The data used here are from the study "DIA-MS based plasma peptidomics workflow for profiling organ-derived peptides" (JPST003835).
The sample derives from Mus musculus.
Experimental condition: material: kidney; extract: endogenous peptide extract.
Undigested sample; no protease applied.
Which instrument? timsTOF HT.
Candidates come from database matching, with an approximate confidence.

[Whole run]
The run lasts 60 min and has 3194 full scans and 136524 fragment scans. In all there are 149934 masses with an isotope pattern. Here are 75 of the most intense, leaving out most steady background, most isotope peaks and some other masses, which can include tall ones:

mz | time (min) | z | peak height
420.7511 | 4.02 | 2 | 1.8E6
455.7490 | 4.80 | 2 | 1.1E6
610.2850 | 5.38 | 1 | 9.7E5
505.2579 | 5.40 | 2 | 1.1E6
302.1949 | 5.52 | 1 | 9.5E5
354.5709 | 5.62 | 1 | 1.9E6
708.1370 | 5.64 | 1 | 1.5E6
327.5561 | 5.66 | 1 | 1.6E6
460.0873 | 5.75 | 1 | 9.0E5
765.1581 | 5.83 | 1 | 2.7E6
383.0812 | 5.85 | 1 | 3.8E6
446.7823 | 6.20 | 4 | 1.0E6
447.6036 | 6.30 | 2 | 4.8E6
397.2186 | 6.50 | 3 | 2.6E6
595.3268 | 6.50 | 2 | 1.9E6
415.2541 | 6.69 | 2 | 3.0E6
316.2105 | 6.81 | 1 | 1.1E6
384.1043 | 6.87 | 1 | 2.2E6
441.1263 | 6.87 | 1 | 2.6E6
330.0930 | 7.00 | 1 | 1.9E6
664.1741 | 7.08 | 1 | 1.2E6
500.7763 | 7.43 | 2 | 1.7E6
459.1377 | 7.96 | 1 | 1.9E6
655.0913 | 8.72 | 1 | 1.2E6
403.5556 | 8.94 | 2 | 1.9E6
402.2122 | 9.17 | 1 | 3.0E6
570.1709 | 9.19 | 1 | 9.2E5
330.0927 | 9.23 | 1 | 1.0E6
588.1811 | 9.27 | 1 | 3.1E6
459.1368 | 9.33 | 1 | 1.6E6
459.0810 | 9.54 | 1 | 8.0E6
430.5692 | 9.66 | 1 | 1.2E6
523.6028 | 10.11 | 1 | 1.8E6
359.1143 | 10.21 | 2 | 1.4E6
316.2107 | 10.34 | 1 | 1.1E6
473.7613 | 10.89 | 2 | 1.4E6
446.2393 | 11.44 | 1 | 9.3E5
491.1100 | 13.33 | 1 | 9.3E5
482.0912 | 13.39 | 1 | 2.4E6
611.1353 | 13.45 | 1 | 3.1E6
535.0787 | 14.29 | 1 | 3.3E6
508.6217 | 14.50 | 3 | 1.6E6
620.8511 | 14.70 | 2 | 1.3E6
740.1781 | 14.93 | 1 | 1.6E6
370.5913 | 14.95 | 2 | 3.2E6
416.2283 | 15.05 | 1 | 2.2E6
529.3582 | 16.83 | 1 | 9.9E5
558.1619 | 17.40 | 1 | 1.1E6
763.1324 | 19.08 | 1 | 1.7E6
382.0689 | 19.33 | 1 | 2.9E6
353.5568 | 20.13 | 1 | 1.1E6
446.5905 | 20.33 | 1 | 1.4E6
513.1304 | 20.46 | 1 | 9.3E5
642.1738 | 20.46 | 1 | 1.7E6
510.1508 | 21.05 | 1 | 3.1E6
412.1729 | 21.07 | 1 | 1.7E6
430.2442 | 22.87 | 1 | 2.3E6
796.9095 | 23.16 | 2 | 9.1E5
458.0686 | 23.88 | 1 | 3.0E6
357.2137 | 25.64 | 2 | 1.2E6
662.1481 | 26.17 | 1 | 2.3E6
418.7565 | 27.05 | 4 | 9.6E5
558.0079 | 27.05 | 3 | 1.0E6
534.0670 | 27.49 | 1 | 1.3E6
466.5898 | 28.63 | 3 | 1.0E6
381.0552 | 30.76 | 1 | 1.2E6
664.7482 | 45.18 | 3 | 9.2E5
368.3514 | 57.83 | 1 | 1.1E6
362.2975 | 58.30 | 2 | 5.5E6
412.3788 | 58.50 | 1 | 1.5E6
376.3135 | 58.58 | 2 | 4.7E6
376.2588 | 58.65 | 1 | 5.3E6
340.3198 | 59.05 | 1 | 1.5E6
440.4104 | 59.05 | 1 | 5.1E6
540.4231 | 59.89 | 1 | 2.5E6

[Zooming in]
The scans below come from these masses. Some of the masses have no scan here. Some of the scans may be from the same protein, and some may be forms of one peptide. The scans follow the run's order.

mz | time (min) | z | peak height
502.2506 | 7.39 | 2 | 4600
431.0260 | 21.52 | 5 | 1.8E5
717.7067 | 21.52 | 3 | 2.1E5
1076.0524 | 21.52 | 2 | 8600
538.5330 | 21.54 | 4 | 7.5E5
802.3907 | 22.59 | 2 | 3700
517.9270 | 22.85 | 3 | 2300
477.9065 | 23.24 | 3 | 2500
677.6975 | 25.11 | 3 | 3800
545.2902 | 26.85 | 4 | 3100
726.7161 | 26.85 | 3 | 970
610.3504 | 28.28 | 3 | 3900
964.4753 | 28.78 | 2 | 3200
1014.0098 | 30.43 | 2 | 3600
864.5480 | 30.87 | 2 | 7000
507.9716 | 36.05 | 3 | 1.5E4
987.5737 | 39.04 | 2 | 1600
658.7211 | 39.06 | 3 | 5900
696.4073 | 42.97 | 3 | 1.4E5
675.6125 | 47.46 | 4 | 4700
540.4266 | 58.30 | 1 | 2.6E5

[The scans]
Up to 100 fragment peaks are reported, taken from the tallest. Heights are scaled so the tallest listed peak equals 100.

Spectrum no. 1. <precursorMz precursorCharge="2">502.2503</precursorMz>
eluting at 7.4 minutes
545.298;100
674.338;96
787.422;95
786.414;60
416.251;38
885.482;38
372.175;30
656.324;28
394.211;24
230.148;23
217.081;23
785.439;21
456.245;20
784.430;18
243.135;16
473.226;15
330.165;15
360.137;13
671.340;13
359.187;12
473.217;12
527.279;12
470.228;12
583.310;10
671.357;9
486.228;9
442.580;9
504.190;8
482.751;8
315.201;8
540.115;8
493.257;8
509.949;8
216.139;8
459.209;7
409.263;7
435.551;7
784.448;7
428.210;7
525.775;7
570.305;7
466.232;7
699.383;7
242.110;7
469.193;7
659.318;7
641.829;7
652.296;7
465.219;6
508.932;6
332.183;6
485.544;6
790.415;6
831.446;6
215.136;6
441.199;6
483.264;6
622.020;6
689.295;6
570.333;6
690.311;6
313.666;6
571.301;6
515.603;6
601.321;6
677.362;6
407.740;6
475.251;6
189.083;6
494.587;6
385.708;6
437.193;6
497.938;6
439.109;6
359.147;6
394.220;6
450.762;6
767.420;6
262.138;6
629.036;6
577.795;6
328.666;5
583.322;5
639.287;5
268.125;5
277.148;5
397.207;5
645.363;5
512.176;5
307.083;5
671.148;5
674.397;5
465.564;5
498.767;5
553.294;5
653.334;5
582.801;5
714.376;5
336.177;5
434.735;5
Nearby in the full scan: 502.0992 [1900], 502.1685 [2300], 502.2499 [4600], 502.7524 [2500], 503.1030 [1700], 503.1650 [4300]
Identified fragments:
- y3 +KPA, 315.201
- y4 +T, 416.251
- y5 +E, 545.298
- y6 +E, 674.338
- y7 +I, 787.422
- y7^2, 394.211
- b2 +SE, 217.081
- b3 +I, 330.165
- b4 +E, 459.209
- b6 +ET, 689.295
- y5-18, 527.279
- y6-18, 656.324
- y6-18^2, 328.666
- y7-17^2, 385.708
- b4-18, 441.199
- a2, 189.083
- int(EET), 360.137
- int(EIE), 372.175
- int(ETKP), 456.245
- int(IEET), 473.226
Possible identities: {"SEIEETKPA": "high, 99%"}
Source protein: NADH dehydrogenase [ubiquinone] 1 alpha subcomplex subunit 9, mitochondrial (Ndufa9, Q9DC69)

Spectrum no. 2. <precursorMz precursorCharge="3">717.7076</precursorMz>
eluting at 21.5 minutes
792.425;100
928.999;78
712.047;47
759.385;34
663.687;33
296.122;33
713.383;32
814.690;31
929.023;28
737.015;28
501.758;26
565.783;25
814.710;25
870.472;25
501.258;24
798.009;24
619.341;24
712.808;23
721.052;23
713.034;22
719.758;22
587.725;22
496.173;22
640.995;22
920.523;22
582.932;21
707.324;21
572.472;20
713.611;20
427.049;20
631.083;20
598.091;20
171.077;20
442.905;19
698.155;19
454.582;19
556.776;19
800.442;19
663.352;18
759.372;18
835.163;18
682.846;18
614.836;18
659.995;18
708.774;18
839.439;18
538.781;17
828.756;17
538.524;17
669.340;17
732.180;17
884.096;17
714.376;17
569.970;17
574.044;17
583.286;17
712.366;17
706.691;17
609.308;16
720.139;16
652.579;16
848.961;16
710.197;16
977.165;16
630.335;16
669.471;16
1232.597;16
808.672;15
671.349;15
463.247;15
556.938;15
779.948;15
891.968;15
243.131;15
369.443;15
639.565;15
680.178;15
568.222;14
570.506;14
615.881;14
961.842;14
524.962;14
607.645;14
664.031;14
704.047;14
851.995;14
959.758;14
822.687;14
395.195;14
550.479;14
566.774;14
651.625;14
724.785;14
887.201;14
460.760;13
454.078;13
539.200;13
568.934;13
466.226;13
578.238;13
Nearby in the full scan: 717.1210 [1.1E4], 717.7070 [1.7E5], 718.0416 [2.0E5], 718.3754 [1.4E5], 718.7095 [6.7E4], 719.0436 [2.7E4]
Identified fragments:
- y2 +NY, 296.122
- y3 +V, 395.195
- y7, 792.425
- y8 +K, 920.523
- y8^2, 460.760
- b5, 630.335
- b6 +E, 759.372
- b8^2 +IE, 501.258
- b9^2 +E, 565.783
- b9-18^2, 556.776
- b11-18^2, 671.349
- b8^2 13C, 501.758
Possible identities: {"RWLSSEIEETKPAKTVNY": "fairly high, 90%"}
Source protein: NADH dehydrogenase [ubiquinone] 1 alpha subcomplex subunit 9, mitochondrial (Ndufa9, Q9DC69)

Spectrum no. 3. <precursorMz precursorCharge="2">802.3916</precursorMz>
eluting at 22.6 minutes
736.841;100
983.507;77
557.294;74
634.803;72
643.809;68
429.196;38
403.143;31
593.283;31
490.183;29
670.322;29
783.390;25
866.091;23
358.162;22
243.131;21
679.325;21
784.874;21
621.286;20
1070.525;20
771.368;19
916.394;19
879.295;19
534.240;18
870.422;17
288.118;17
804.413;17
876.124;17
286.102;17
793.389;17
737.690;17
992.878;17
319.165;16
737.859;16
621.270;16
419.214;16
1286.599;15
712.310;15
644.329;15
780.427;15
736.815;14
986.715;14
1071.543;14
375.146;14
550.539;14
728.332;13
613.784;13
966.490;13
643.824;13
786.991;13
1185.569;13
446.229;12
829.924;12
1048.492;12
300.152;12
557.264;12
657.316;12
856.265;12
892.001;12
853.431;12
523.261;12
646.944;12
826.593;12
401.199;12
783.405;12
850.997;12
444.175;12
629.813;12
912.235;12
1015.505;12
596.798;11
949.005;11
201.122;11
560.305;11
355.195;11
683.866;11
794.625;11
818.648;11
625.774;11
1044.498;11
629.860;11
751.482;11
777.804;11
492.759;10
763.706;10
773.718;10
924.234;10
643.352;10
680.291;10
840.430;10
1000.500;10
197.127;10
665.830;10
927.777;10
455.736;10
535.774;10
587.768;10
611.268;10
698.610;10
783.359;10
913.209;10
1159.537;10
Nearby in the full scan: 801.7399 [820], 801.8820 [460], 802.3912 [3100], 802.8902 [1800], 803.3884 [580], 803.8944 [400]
Identified fragments:
- y4, 419.214
- y5 +D, 534.240
- y6 +S, 621.270
- b2 +LE, 243.131
- b3 +D, 358.162
- b4 +A, 429.196
- b5 +K, 557.294
- b7 +PE, 783.390
- b8 +S, 870.422
- b9 +I, 983.507
- b10 +S, 1070.525
- b10^2, 535.774
- b11 +D, 1185.569
- b11^2, 593.283
- b12 +T, 1286.599
- b12^2, 643.809
- b13^2 +A, 679.325
- b14^2 +D, 736.841
- y3-18, 300.152
- y4-18, 401.199
- b9-17, 966.490
- b12-18^2, 634.803
- b13-18^2, 670.322
- b14-17^2, 728.332
- prec-18^2, 793.389
- int(SI), 201.122
- int(DTA), 288.118
- int(KPE), 355.195
- int(DTAD), 403.143
Possible identities: {"LEDAKPESISDTADL": "high, 99%"}
Source protein: Lon protease homolog 2, peroxisomal (Lonp2, Q9DBN5)

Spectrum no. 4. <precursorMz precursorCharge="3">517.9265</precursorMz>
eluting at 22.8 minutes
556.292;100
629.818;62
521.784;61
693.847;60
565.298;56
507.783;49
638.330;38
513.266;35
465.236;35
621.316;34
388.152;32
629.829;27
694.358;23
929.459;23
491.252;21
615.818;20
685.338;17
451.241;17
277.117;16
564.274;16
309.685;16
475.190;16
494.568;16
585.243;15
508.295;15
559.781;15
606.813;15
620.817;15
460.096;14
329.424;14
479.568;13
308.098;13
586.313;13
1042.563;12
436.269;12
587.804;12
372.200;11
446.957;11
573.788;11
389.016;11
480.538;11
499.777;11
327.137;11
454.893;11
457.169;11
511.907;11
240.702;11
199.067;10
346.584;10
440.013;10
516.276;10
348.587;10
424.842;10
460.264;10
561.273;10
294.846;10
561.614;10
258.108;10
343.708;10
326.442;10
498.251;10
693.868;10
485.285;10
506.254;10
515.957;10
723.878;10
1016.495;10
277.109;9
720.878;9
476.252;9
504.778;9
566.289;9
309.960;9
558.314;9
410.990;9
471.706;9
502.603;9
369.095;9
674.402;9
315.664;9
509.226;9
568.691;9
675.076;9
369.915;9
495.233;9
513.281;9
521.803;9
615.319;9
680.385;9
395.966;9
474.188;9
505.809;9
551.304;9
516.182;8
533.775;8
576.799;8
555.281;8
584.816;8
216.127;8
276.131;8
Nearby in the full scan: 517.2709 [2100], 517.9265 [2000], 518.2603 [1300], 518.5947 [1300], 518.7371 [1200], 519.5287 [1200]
Identified fragments:
- b5^2, 315.664
- b6^2 +L, 372.200
- b8 +GE, 929.459
- b8^2, 465.236
- b9 +L, 1042.563
- b9^2, 521.784
- b10^2 +S, 565.298
- b11^2 +E, 629.818
- b12^2 +Q, 693.847
- y2-17, 277.117
- b9-17^2, 513.266
- b10-18^2, 556.292
- b11-18^2, 620.817
- b11-17^2, 621.316
- b12-17^2, 685.338
Possible identities: {"KSREELGELSEQF": "high, 99%"}
Source protein: Lon protease homolog 2, peroxisomal (Lonp2, Q9DBN5)

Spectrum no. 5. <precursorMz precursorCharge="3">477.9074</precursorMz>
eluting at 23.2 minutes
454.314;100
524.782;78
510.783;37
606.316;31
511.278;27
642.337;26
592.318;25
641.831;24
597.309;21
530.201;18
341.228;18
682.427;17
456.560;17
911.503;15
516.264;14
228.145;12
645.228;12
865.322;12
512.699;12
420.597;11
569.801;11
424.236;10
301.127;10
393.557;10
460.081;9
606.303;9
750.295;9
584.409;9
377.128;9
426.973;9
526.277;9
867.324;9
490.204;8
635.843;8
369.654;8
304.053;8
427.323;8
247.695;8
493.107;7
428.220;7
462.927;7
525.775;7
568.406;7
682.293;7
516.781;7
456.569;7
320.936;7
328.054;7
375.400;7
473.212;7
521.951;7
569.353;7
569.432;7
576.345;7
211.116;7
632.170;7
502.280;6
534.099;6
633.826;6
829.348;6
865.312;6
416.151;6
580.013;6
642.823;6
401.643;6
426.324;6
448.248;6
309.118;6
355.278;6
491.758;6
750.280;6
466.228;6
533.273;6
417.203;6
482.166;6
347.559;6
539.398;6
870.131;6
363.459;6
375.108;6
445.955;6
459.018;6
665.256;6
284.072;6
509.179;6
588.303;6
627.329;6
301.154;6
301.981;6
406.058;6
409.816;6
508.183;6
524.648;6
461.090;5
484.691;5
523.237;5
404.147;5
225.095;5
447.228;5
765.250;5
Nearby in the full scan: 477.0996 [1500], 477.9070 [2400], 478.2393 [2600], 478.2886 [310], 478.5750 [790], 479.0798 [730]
Identified fragments:
- y6, 750.280
- y7 +D, 865.312
- b2 +AR, 228.145
- b3 +I, 341.228
- b4 +L, 454.314
- b6 +LD, 682.427
- b8 +ND, 911.503
- b9^2 +H, 524.782
- b10^2 +Y, 606.316
- b11^2 +A, 641.831
- b2-17, 211.116
- b9-17^2, 516.264
- b10-18^2, 597.309
- int(DNDH), 482.166
- int(NDHY), 530.201
- b11^2 13C, 642.337
Possible identities: {"ARILLDNDHYAM": "high, 99%"}
Source protein: Lon protease homolog 2, peroxisomal (Lonp2, Q9DBN5)

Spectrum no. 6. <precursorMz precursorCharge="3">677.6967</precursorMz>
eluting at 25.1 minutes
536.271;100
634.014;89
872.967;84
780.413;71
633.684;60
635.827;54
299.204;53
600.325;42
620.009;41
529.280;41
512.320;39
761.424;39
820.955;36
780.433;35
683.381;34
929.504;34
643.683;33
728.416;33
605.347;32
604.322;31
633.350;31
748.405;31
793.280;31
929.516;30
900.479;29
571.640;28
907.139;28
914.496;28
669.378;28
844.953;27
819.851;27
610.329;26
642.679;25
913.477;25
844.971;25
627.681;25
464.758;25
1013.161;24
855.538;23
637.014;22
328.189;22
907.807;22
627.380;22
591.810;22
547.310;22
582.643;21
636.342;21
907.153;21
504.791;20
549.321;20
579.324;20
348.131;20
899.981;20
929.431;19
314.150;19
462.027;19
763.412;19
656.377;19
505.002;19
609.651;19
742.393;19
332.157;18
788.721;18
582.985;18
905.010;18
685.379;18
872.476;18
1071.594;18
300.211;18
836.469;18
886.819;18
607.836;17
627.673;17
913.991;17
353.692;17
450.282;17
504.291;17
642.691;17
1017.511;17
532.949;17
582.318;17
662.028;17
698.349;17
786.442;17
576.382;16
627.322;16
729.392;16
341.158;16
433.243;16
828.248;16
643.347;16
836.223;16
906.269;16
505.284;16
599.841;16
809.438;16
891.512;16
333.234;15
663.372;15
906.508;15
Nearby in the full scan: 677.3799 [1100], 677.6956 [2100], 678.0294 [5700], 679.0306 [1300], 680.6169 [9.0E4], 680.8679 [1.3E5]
Identified fragments:
- y5, 536.271
- y7 +PK, 761.424
- y18^2, 780.413
- y20^2 +GK, 872.967
- y20^3, 582.318
- y21^2 +L, 929.516
- y21^3, 620.009
- b5, 529.280
- b7 +GV, 685.379
- b8 +G, 742.393
- b14^2, 600.325
- b15^2 +A, 635.827
- b17^2 +PK, 748.405
- b20^2 +PSF, 913.991
- y12-18^2, 579.324
- y13-18^2, 607.836
- y14-18^2, 636.342
- b14-17^2, 591.810
- b15-17^2, 627.322
- int(PKPSFV), 656.377
- b20^2 13C, 914.496
Possible identities: {"(ac)-MLGKGGVGGGGGTKAPKPSFVS": "fairly high, 90%"}
Source protein: Myotubularin-related protein 12 (Mtmr12, Q80TA6)

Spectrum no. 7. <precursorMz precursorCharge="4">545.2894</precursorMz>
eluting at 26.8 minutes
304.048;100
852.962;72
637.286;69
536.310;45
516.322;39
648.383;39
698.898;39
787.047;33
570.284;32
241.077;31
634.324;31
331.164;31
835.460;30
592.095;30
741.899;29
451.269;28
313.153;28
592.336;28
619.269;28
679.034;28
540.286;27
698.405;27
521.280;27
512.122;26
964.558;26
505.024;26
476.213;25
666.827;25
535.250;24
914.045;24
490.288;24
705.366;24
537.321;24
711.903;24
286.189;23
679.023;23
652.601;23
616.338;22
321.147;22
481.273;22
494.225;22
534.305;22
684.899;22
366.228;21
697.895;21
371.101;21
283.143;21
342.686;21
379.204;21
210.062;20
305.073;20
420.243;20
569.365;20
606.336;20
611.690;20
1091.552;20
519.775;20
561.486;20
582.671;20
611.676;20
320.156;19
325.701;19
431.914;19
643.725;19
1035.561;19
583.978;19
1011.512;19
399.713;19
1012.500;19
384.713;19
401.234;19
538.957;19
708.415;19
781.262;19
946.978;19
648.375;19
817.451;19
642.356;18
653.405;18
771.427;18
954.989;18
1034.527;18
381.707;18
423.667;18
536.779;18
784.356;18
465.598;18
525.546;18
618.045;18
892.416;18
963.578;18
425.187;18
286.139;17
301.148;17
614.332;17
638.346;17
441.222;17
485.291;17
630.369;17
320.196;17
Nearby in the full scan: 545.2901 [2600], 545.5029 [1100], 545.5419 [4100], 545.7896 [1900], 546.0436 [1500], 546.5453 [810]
Identified fragments:
- y4, 536.310
- y7 +GEI, 835.460
- y11^3, 431.914
- y12^2 +T, 697.895
- y12^3, 465.598
- y13^2 +F, 771.427
- y14^2 +Y, 852.962
- y15^3 +K, 611.676
- y17^3 +DS, 679.034
- b5, 637.286
- b6 +F, 784.356
- y7-18, 817.451
- y9-18^2, 537.321
- b5-18, 619.269
- b9-18^2, 535.250
Possible identities: {"(ac)-TDSKYFTTTKKGEIFELK": "fairly high, 90%"}
Source protein: AP-1 complex subunit beta-1 (Ap1b1, O35643)

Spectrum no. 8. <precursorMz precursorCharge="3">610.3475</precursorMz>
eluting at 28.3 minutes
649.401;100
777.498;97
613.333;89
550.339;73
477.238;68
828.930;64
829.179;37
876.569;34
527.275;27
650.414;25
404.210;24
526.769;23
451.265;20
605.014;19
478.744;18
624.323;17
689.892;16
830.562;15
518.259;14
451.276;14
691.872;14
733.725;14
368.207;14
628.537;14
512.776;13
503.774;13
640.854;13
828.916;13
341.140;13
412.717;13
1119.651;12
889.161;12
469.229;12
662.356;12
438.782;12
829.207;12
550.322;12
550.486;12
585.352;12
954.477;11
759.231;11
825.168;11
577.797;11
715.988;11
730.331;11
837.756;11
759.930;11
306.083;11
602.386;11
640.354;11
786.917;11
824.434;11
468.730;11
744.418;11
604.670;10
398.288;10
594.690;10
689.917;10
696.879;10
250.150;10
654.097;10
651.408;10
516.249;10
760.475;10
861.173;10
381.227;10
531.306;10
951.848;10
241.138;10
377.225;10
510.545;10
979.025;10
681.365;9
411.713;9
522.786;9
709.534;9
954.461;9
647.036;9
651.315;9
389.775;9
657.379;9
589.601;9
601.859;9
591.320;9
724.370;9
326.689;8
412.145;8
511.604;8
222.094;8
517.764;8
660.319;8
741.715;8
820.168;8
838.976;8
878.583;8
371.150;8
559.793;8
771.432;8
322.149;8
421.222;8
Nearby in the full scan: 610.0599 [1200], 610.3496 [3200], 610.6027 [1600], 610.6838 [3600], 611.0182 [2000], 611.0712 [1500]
Identified fragments: none made
Possible identities: unassigned

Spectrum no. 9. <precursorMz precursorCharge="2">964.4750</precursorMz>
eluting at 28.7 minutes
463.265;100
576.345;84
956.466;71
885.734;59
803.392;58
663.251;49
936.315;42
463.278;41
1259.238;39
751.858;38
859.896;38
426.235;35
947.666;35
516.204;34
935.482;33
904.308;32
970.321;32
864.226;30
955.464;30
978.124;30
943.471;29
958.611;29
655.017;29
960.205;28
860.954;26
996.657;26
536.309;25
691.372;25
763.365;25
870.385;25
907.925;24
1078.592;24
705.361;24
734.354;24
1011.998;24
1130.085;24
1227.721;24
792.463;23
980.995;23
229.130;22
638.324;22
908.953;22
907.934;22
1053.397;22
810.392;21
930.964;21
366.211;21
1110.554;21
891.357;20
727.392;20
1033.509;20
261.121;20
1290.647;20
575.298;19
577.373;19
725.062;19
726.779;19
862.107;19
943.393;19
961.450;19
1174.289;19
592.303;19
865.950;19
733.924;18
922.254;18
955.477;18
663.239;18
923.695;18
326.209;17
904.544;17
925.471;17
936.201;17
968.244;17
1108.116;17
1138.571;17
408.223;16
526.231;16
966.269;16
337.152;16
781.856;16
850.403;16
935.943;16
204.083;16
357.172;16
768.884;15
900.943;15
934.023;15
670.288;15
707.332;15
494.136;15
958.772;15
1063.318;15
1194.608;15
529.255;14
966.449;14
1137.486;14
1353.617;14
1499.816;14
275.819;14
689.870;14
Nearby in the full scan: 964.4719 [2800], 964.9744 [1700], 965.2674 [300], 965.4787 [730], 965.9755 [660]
Identified fragments:
- y3 +PLH, 366.211
- y4 +P, 463.265
- y5 +L, 576.345
- y6 +D, 691.372
- y12, 1290.647
- y14^2 +PD, 751.858
- y17^2 +PNT, 907.934
- b4, 426.235
- b6 +PD, 638.324
- y16-18^2, 850.403
- b4-18, 408.223
- prec-18^2, 955.464
Possible identities: {"IPNTPDPASDTQDLPPLH": "fairly high, 90%"}
Source protein: Lon protease homolog 2, peroxisomal (Lonp2, Q9DBN5)

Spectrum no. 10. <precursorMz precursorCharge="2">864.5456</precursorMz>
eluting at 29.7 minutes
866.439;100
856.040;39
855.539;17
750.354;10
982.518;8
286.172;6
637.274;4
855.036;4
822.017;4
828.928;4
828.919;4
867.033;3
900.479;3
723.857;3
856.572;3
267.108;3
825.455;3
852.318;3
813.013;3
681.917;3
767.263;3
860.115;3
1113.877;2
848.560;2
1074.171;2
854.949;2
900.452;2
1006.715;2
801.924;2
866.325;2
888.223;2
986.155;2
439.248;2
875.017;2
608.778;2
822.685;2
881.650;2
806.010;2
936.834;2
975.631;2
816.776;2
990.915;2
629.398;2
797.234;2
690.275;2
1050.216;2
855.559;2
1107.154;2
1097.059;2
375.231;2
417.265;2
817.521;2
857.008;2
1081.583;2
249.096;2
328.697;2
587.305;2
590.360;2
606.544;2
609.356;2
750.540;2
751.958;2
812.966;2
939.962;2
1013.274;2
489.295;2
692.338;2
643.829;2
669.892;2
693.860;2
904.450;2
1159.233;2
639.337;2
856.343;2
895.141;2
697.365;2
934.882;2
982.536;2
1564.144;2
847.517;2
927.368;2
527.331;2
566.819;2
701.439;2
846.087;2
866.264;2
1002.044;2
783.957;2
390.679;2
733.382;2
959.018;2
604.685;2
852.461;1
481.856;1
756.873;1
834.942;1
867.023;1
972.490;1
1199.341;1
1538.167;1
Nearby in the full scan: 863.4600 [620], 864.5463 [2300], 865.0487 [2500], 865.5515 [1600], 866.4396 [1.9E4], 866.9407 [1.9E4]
Identified fragments: none made
Possible identities: not identified

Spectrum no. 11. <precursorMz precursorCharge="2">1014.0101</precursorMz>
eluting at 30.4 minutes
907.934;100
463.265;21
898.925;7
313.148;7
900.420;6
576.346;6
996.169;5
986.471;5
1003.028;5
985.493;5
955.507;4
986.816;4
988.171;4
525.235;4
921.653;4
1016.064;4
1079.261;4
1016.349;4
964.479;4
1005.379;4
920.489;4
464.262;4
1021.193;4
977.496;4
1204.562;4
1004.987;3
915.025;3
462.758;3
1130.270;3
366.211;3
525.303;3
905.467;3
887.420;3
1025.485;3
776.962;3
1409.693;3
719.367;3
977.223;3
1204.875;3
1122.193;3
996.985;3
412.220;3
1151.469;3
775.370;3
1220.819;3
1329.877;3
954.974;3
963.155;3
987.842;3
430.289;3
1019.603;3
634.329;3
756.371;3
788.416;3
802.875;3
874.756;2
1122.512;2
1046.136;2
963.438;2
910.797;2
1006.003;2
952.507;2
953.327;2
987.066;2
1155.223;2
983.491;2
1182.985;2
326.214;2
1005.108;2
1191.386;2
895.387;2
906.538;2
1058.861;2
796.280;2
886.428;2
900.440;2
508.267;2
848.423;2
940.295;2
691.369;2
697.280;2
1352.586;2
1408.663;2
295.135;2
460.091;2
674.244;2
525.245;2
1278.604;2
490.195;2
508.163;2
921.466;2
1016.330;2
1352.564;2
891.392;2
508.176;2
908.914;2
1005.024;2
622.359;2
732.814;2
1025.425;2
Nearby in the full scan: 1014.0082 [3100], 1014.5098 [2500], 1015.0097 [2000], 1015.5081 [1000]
Against scan 9, the neutral mass is about 99.07 Da heavier. The peaks in common include scan 9's y3, y4, y5, y6 and y17^2. Moved by the same mass: scan 9's b4 to 525.303 (b5 here).
Identified fragments:
- y3 +PLH, 366.211
- y4 +P, 463.265
- y5 +L, 576.346
- y6 +D, 691.369
- y8 +TQ, 920.489
- y17^2, 907.934
- y18^2 +I, 964.479
- b5, 525.303
- b6 +P, 622.359
- b9 +DPA, 905.467
- y17-18^2, 898.925
- b5-17, 508.267
- b7-18, 719.367
- prec-18^2, 1004.987
- int(PNT), 313.148
Possible identities: {"VIPNTPDPASDTQDLPPLH": "high, 99%"}
Source protein: Lon protease homolog 2, peroxisomal (Lonp2, Q9DBN5)

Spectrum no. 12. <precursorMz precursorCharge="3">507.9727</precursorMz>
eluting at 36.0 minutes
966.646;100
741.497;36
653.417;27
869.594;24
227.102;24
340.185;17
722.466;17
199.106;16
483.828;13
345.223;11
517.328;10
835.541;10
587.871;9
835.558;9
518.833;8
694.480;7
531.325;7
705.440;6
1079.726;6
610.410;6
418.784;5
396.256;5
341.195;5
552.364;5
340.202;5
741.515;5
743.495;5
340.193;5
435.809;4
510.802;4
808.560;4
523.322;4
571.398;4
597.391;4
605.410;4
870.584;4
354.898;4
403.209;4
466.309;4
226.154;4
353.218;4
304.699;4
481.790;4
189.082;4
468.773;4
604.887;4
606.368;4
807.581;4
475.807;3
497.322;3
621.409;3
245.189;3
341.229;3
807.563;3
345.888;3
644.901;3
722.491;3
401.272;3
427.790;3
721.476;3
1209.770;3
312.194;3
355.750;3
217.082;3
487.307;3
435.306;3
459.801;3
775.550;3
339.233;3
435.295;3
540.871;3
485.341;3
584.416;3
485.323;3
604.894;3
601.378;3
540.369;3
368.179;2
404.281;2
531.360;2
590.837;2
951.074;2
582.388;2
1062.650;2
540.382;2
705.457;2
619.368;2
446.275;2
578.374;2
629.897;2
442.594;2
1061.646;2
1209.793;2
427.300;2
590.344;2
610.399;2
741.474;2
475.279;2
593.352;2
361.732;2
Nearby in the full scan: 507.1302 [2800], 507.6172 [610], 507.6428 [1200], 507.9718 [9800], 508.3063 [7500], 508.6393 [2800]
Identified fragments:
- y2 +LL, 245.189
- y5 +RAV, 571.398
- y7 +GI, 741.497
- y8 +K, 869.594
- y8^2, 435.295
- y9 +P, 966.646
- y9^2, 483.828
- y10 +I, 1079.726
- y10^2, 540.369
- y11^2 +E, 604.887
- y12^2 +P, 653.417
- b2 +SE, 217.082
- y12-17^2, 644.901
- int(PEI), 340.185
- int(IRA), 341.229
- int(PKGIR), 552.364
- y10^2 13C, 540.871
Possible identities: {"SEPEIPKGIRAVLL": "high, 99%"}
Source protein: Adenylate kinase 2, mitochondrial (Ak2, Q9WTP6)

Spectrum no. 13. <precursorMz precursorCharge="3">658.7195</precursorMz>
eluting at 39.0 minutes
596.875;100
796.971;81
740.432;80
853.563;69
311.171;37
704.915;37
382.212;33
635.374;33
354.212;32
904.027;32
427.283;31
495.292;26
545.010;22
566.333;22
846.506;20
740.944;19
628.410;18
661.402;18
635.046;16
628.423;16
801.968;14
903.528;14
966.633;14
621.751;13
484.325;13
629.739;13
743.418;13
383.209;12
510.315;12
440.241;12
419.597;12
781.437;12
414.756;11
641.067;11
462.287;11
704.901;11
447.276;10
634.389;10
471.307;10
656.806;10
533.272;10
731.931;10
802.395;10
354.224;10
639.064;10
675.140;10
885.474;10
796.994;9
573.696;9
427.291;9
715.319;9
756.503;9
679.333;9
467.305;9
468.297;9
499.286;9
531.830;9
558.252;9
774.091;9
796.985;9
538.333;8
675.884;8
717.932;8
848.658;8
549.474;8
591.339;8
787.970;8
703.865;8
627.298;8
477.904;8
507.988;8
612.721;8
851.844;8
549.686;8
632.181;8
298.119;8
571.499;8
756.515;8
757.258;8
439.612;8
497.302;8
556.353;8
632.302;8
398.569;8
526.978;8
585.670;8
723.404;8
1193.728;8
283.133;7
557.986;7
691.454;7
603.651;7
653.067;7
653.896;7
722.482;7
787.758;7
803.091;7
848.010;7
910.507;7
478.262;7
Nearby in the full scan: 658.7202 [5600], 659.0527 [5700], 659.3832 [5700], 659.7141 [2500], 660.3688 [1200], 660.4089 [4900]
Identified fragments:
- y6, 628.410
- y7 +K, 756.515
- y8 +P, 853.563
- y8^2, 427.283
- y9 +I, 966.633
- y11^2 +PE, 596.875
- y12^2 +E, 661.402
- y13^2 +S, 704.915
- y14^2 +A, 740.432
- y15^2 +L, 796.971
- y16^2 +V, 846.506
- y17^2 +N, 903.528
- b4, 382.212
- b5 +L, 495.292
- b6 +A, 566.333
- y14-17^2, 731.931
- y15-18^2, 787.970
- b5-17, 478.262
- a4, 354.212
- a6, 538.333
- int(PNV), 311.171
Possible identities: {"APNVLASEPEIPKGIRAVL": "high, 99%"}
Source protein: Adenylate kinase 2, mitochondrial (Ak2, Q9WTP6)

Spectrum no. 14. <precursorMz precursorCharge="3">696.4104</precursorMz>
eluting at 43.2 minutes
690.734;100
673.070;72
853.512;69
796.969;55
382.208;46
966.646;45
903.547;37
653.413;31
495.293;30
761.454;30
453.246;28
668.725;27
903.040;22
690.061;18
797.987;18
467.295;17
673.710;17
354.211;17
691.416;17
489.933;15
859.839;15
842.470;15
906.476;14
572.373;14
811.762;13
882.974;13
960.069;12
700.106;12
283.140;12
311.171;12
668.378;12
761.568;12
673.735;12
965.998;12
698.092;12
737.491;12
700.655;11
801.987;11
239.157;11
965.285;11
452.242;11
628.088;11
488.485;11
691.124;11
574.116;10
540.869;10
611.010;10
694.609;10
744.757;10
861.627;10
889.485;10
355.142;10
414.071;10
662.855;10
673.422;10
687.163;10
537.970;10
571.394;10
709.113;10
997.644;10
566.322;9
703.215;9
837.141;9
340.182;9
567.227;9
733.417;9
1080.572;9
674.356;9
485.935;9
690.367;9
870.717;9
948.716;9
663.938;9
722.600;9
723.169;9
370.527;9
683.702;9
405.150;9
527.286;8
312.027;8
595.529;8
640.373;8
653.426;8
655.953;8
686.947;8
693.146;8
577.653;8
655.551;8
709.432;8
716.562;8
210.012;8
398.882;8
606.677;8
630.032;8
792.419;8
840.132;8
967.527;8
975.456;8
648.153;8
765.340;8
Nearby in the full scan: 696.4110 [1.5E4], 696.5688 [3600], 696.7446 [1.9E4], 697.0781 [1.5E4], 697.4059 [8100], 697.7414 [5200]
Compared with scan 13, this peptide measures about 113.07 Da heavier. Shared peaks include that scan's b4, b5 and b6. Moved by the same mass, divided by the ion's charge: that scan's y8 to 966.646 (y9 here), y11^2 to 653.413 (y12^2 here), y13^2 to 761.454 (y14^2 here), y14^2 to 796.969 (y15^2 here), y15^2 to 853.512 (y16^2 here).
Identified fragments:
- y5, 571.394
- y9, 966.646
- y12^2 +PEI, 653.413
- y14^2 +SE, 761.454
- y15^2 +A, 796.969
- y16^2 +L, 853.512
- y17^2 +V, 903.040
- y18^2 +N, 960.069
- b3 +APN, 283.140
- b4 +V, 382.208
- b5 +L, 495.293
- b6 +A, 566.322
- y13-17^2, 709.432
- a4, 354.211
- a5, 467.295
- prec-17^3, 690.734
- int(PNV), 311.171
- y17^2 13C, 903.547
Possible identities: {"APNVLASEPEIPKGIRAVLL": "fairly high, 90%"}
Source protein: Adenylate kinase 2, mitochondrial (Ak2, Q9WTP6)

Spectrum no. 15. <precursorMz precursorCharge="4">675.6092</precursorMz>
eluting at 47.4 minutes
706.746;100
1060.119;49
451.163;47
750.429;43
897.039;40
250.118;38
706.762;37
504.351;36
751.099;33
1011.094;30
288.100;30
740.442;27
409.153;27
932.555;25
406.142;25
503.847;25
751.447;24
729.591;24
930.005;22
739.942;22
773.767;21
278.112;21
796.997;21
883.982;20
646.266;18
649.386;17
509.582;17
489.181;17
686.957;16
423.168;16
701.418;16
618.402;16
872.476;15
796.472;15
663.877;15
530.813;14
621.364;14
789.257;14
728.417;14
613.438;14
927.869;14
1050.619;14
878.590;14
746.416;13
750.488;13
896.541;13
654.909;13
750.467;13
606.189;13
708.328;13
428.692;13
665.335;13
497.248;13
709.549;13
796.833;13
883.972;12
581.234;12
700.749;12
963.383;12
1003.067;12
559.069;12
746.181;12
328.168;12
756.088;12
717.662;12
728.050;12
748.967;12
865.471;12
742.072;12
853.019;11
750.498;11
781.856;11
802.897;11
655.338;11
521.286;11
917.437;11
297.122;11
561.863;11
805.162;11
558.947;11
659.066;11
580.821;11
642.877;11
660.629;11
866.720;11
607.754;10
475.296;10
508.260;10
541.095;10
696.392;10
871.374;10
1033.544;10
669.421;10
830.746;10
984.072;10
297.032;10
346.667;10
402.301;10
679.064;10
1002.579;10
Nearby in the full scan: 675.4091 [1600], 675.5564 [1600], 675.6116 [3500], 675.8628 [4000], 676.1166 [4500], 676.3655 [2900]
Identified fragments:
- y5, 613.438
- y6 +H, 750.498
- y7 +K, 878.590
- y8^2 +K, 503.847
- y12^2, 739.942
- y13^2 +I, 796.472
- y14^2 +L, 853.019
- y15^2 +S, 896.541
- y18^2 +GTA, 1011.094
- y19^3 +P, 706.746
- y20^3 +M, 750.429
- b2 +(ac)-MN, 288.100
- b3 +Y, 451.163
- y18-17^2, 1002.579
- y19-18^2, 1050.619
- a3, 423.168
- int(NYM), 409.153
- y12^2 13C, 740.442
Possible identities: {"(ac)-MNYMPGTASLIEDIDKKHLVLLR": "high, 99%"}
Source protein: U6 snRNA-associated Sm-like protein LSm1 (Lsm1, Q8VC85)

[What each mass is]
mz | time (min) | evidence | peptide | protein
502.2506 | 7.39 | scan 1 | SEIEETKPA | Ndufa9
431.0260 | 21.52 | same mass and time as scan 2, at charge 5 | RWLSSEIEETKPAKTVNY | Ndufa9
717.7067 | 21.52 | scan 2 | RWLSSEIEETKPAKTVNY | Ndufa9
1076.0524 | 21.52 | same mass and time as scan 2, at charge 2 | RWLSSEIEETKPAKTVNY | Ndufa9
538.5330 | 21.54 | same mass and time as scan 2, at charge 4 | RWLSSEIEETKPAKTVNY | Ndufa9
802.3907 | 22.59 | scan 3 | LEDAKPESISDTADL | Lonp2
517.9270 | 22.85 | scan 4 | KSREELGELSEQF | Lonp2
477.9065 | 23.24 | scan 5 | ARILLDNDHYAM | Lonp2
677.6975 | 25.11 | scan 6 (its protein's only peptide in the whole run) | (ac)-MLGKGGVGGGGGTKAPKPSFVS | Mtmr12 (rests on one peptide)
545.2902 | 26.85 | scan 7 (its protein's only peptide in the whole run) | (ac)-TDSKYFTTTKKGEIFELK | Ap1b1 (rests on one peptide)
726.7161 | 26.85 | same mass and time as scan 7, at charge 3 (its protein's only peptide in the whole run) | (ac)-TDSKYFTTTKKGEIFELK | Ap1b1 (rests on one peptide)
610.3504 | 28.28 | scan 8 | unassigned | -
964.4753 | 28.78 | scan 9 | IPNTPDPASDTQDLPPLH | Lonp2
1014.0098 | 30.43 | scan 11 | VIPNTPDPASDTQDLPPLH | Lonp2
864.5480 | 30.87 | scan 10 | unassigned | -
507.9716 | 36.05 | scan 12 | SEPEIPKGIRAVLL | Ak2
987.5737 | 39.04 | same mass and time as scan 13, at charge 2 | APNVLASEPEIPKGIRAVL | Ak2
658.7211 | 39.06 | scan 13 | APNVLASEPEIPKGIRAVL | Ak2
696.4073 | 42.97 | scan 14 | APNVLASEPEIPKGIRAVLL | Ak2
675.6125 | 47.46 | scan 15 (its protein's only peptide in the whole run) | (ac)-MNYMPGTASLIEDIDKKHLVLLR | Lsm1 (rests on one peptide)
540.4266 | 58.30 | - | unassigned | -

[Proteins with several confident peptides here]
- Scans 1 and 2: 2 peptides of NADH dehydrogenase [ubiquinone] 1 alpha subcomplex subunit 9, mitochondrial (Ndufa9, Q9DC69). These scans cover residues 360-377 of its 377 residues.
- Scans 3, 4, 5, 9 and 11: 5 peptides of Lon protease homolog 2, peroxisomal (Lonp2, Q9DBN5). These scans cover residues 59-77, 138-150, 335-346 and 605-619 of its 852 residues.
- Scans 12, 13 and 14: 3 peptides of Adenylate kinase 2, mitochondrial (Ak2, Q9WTP6). These scans cover residues 2-21 of its 239 residues.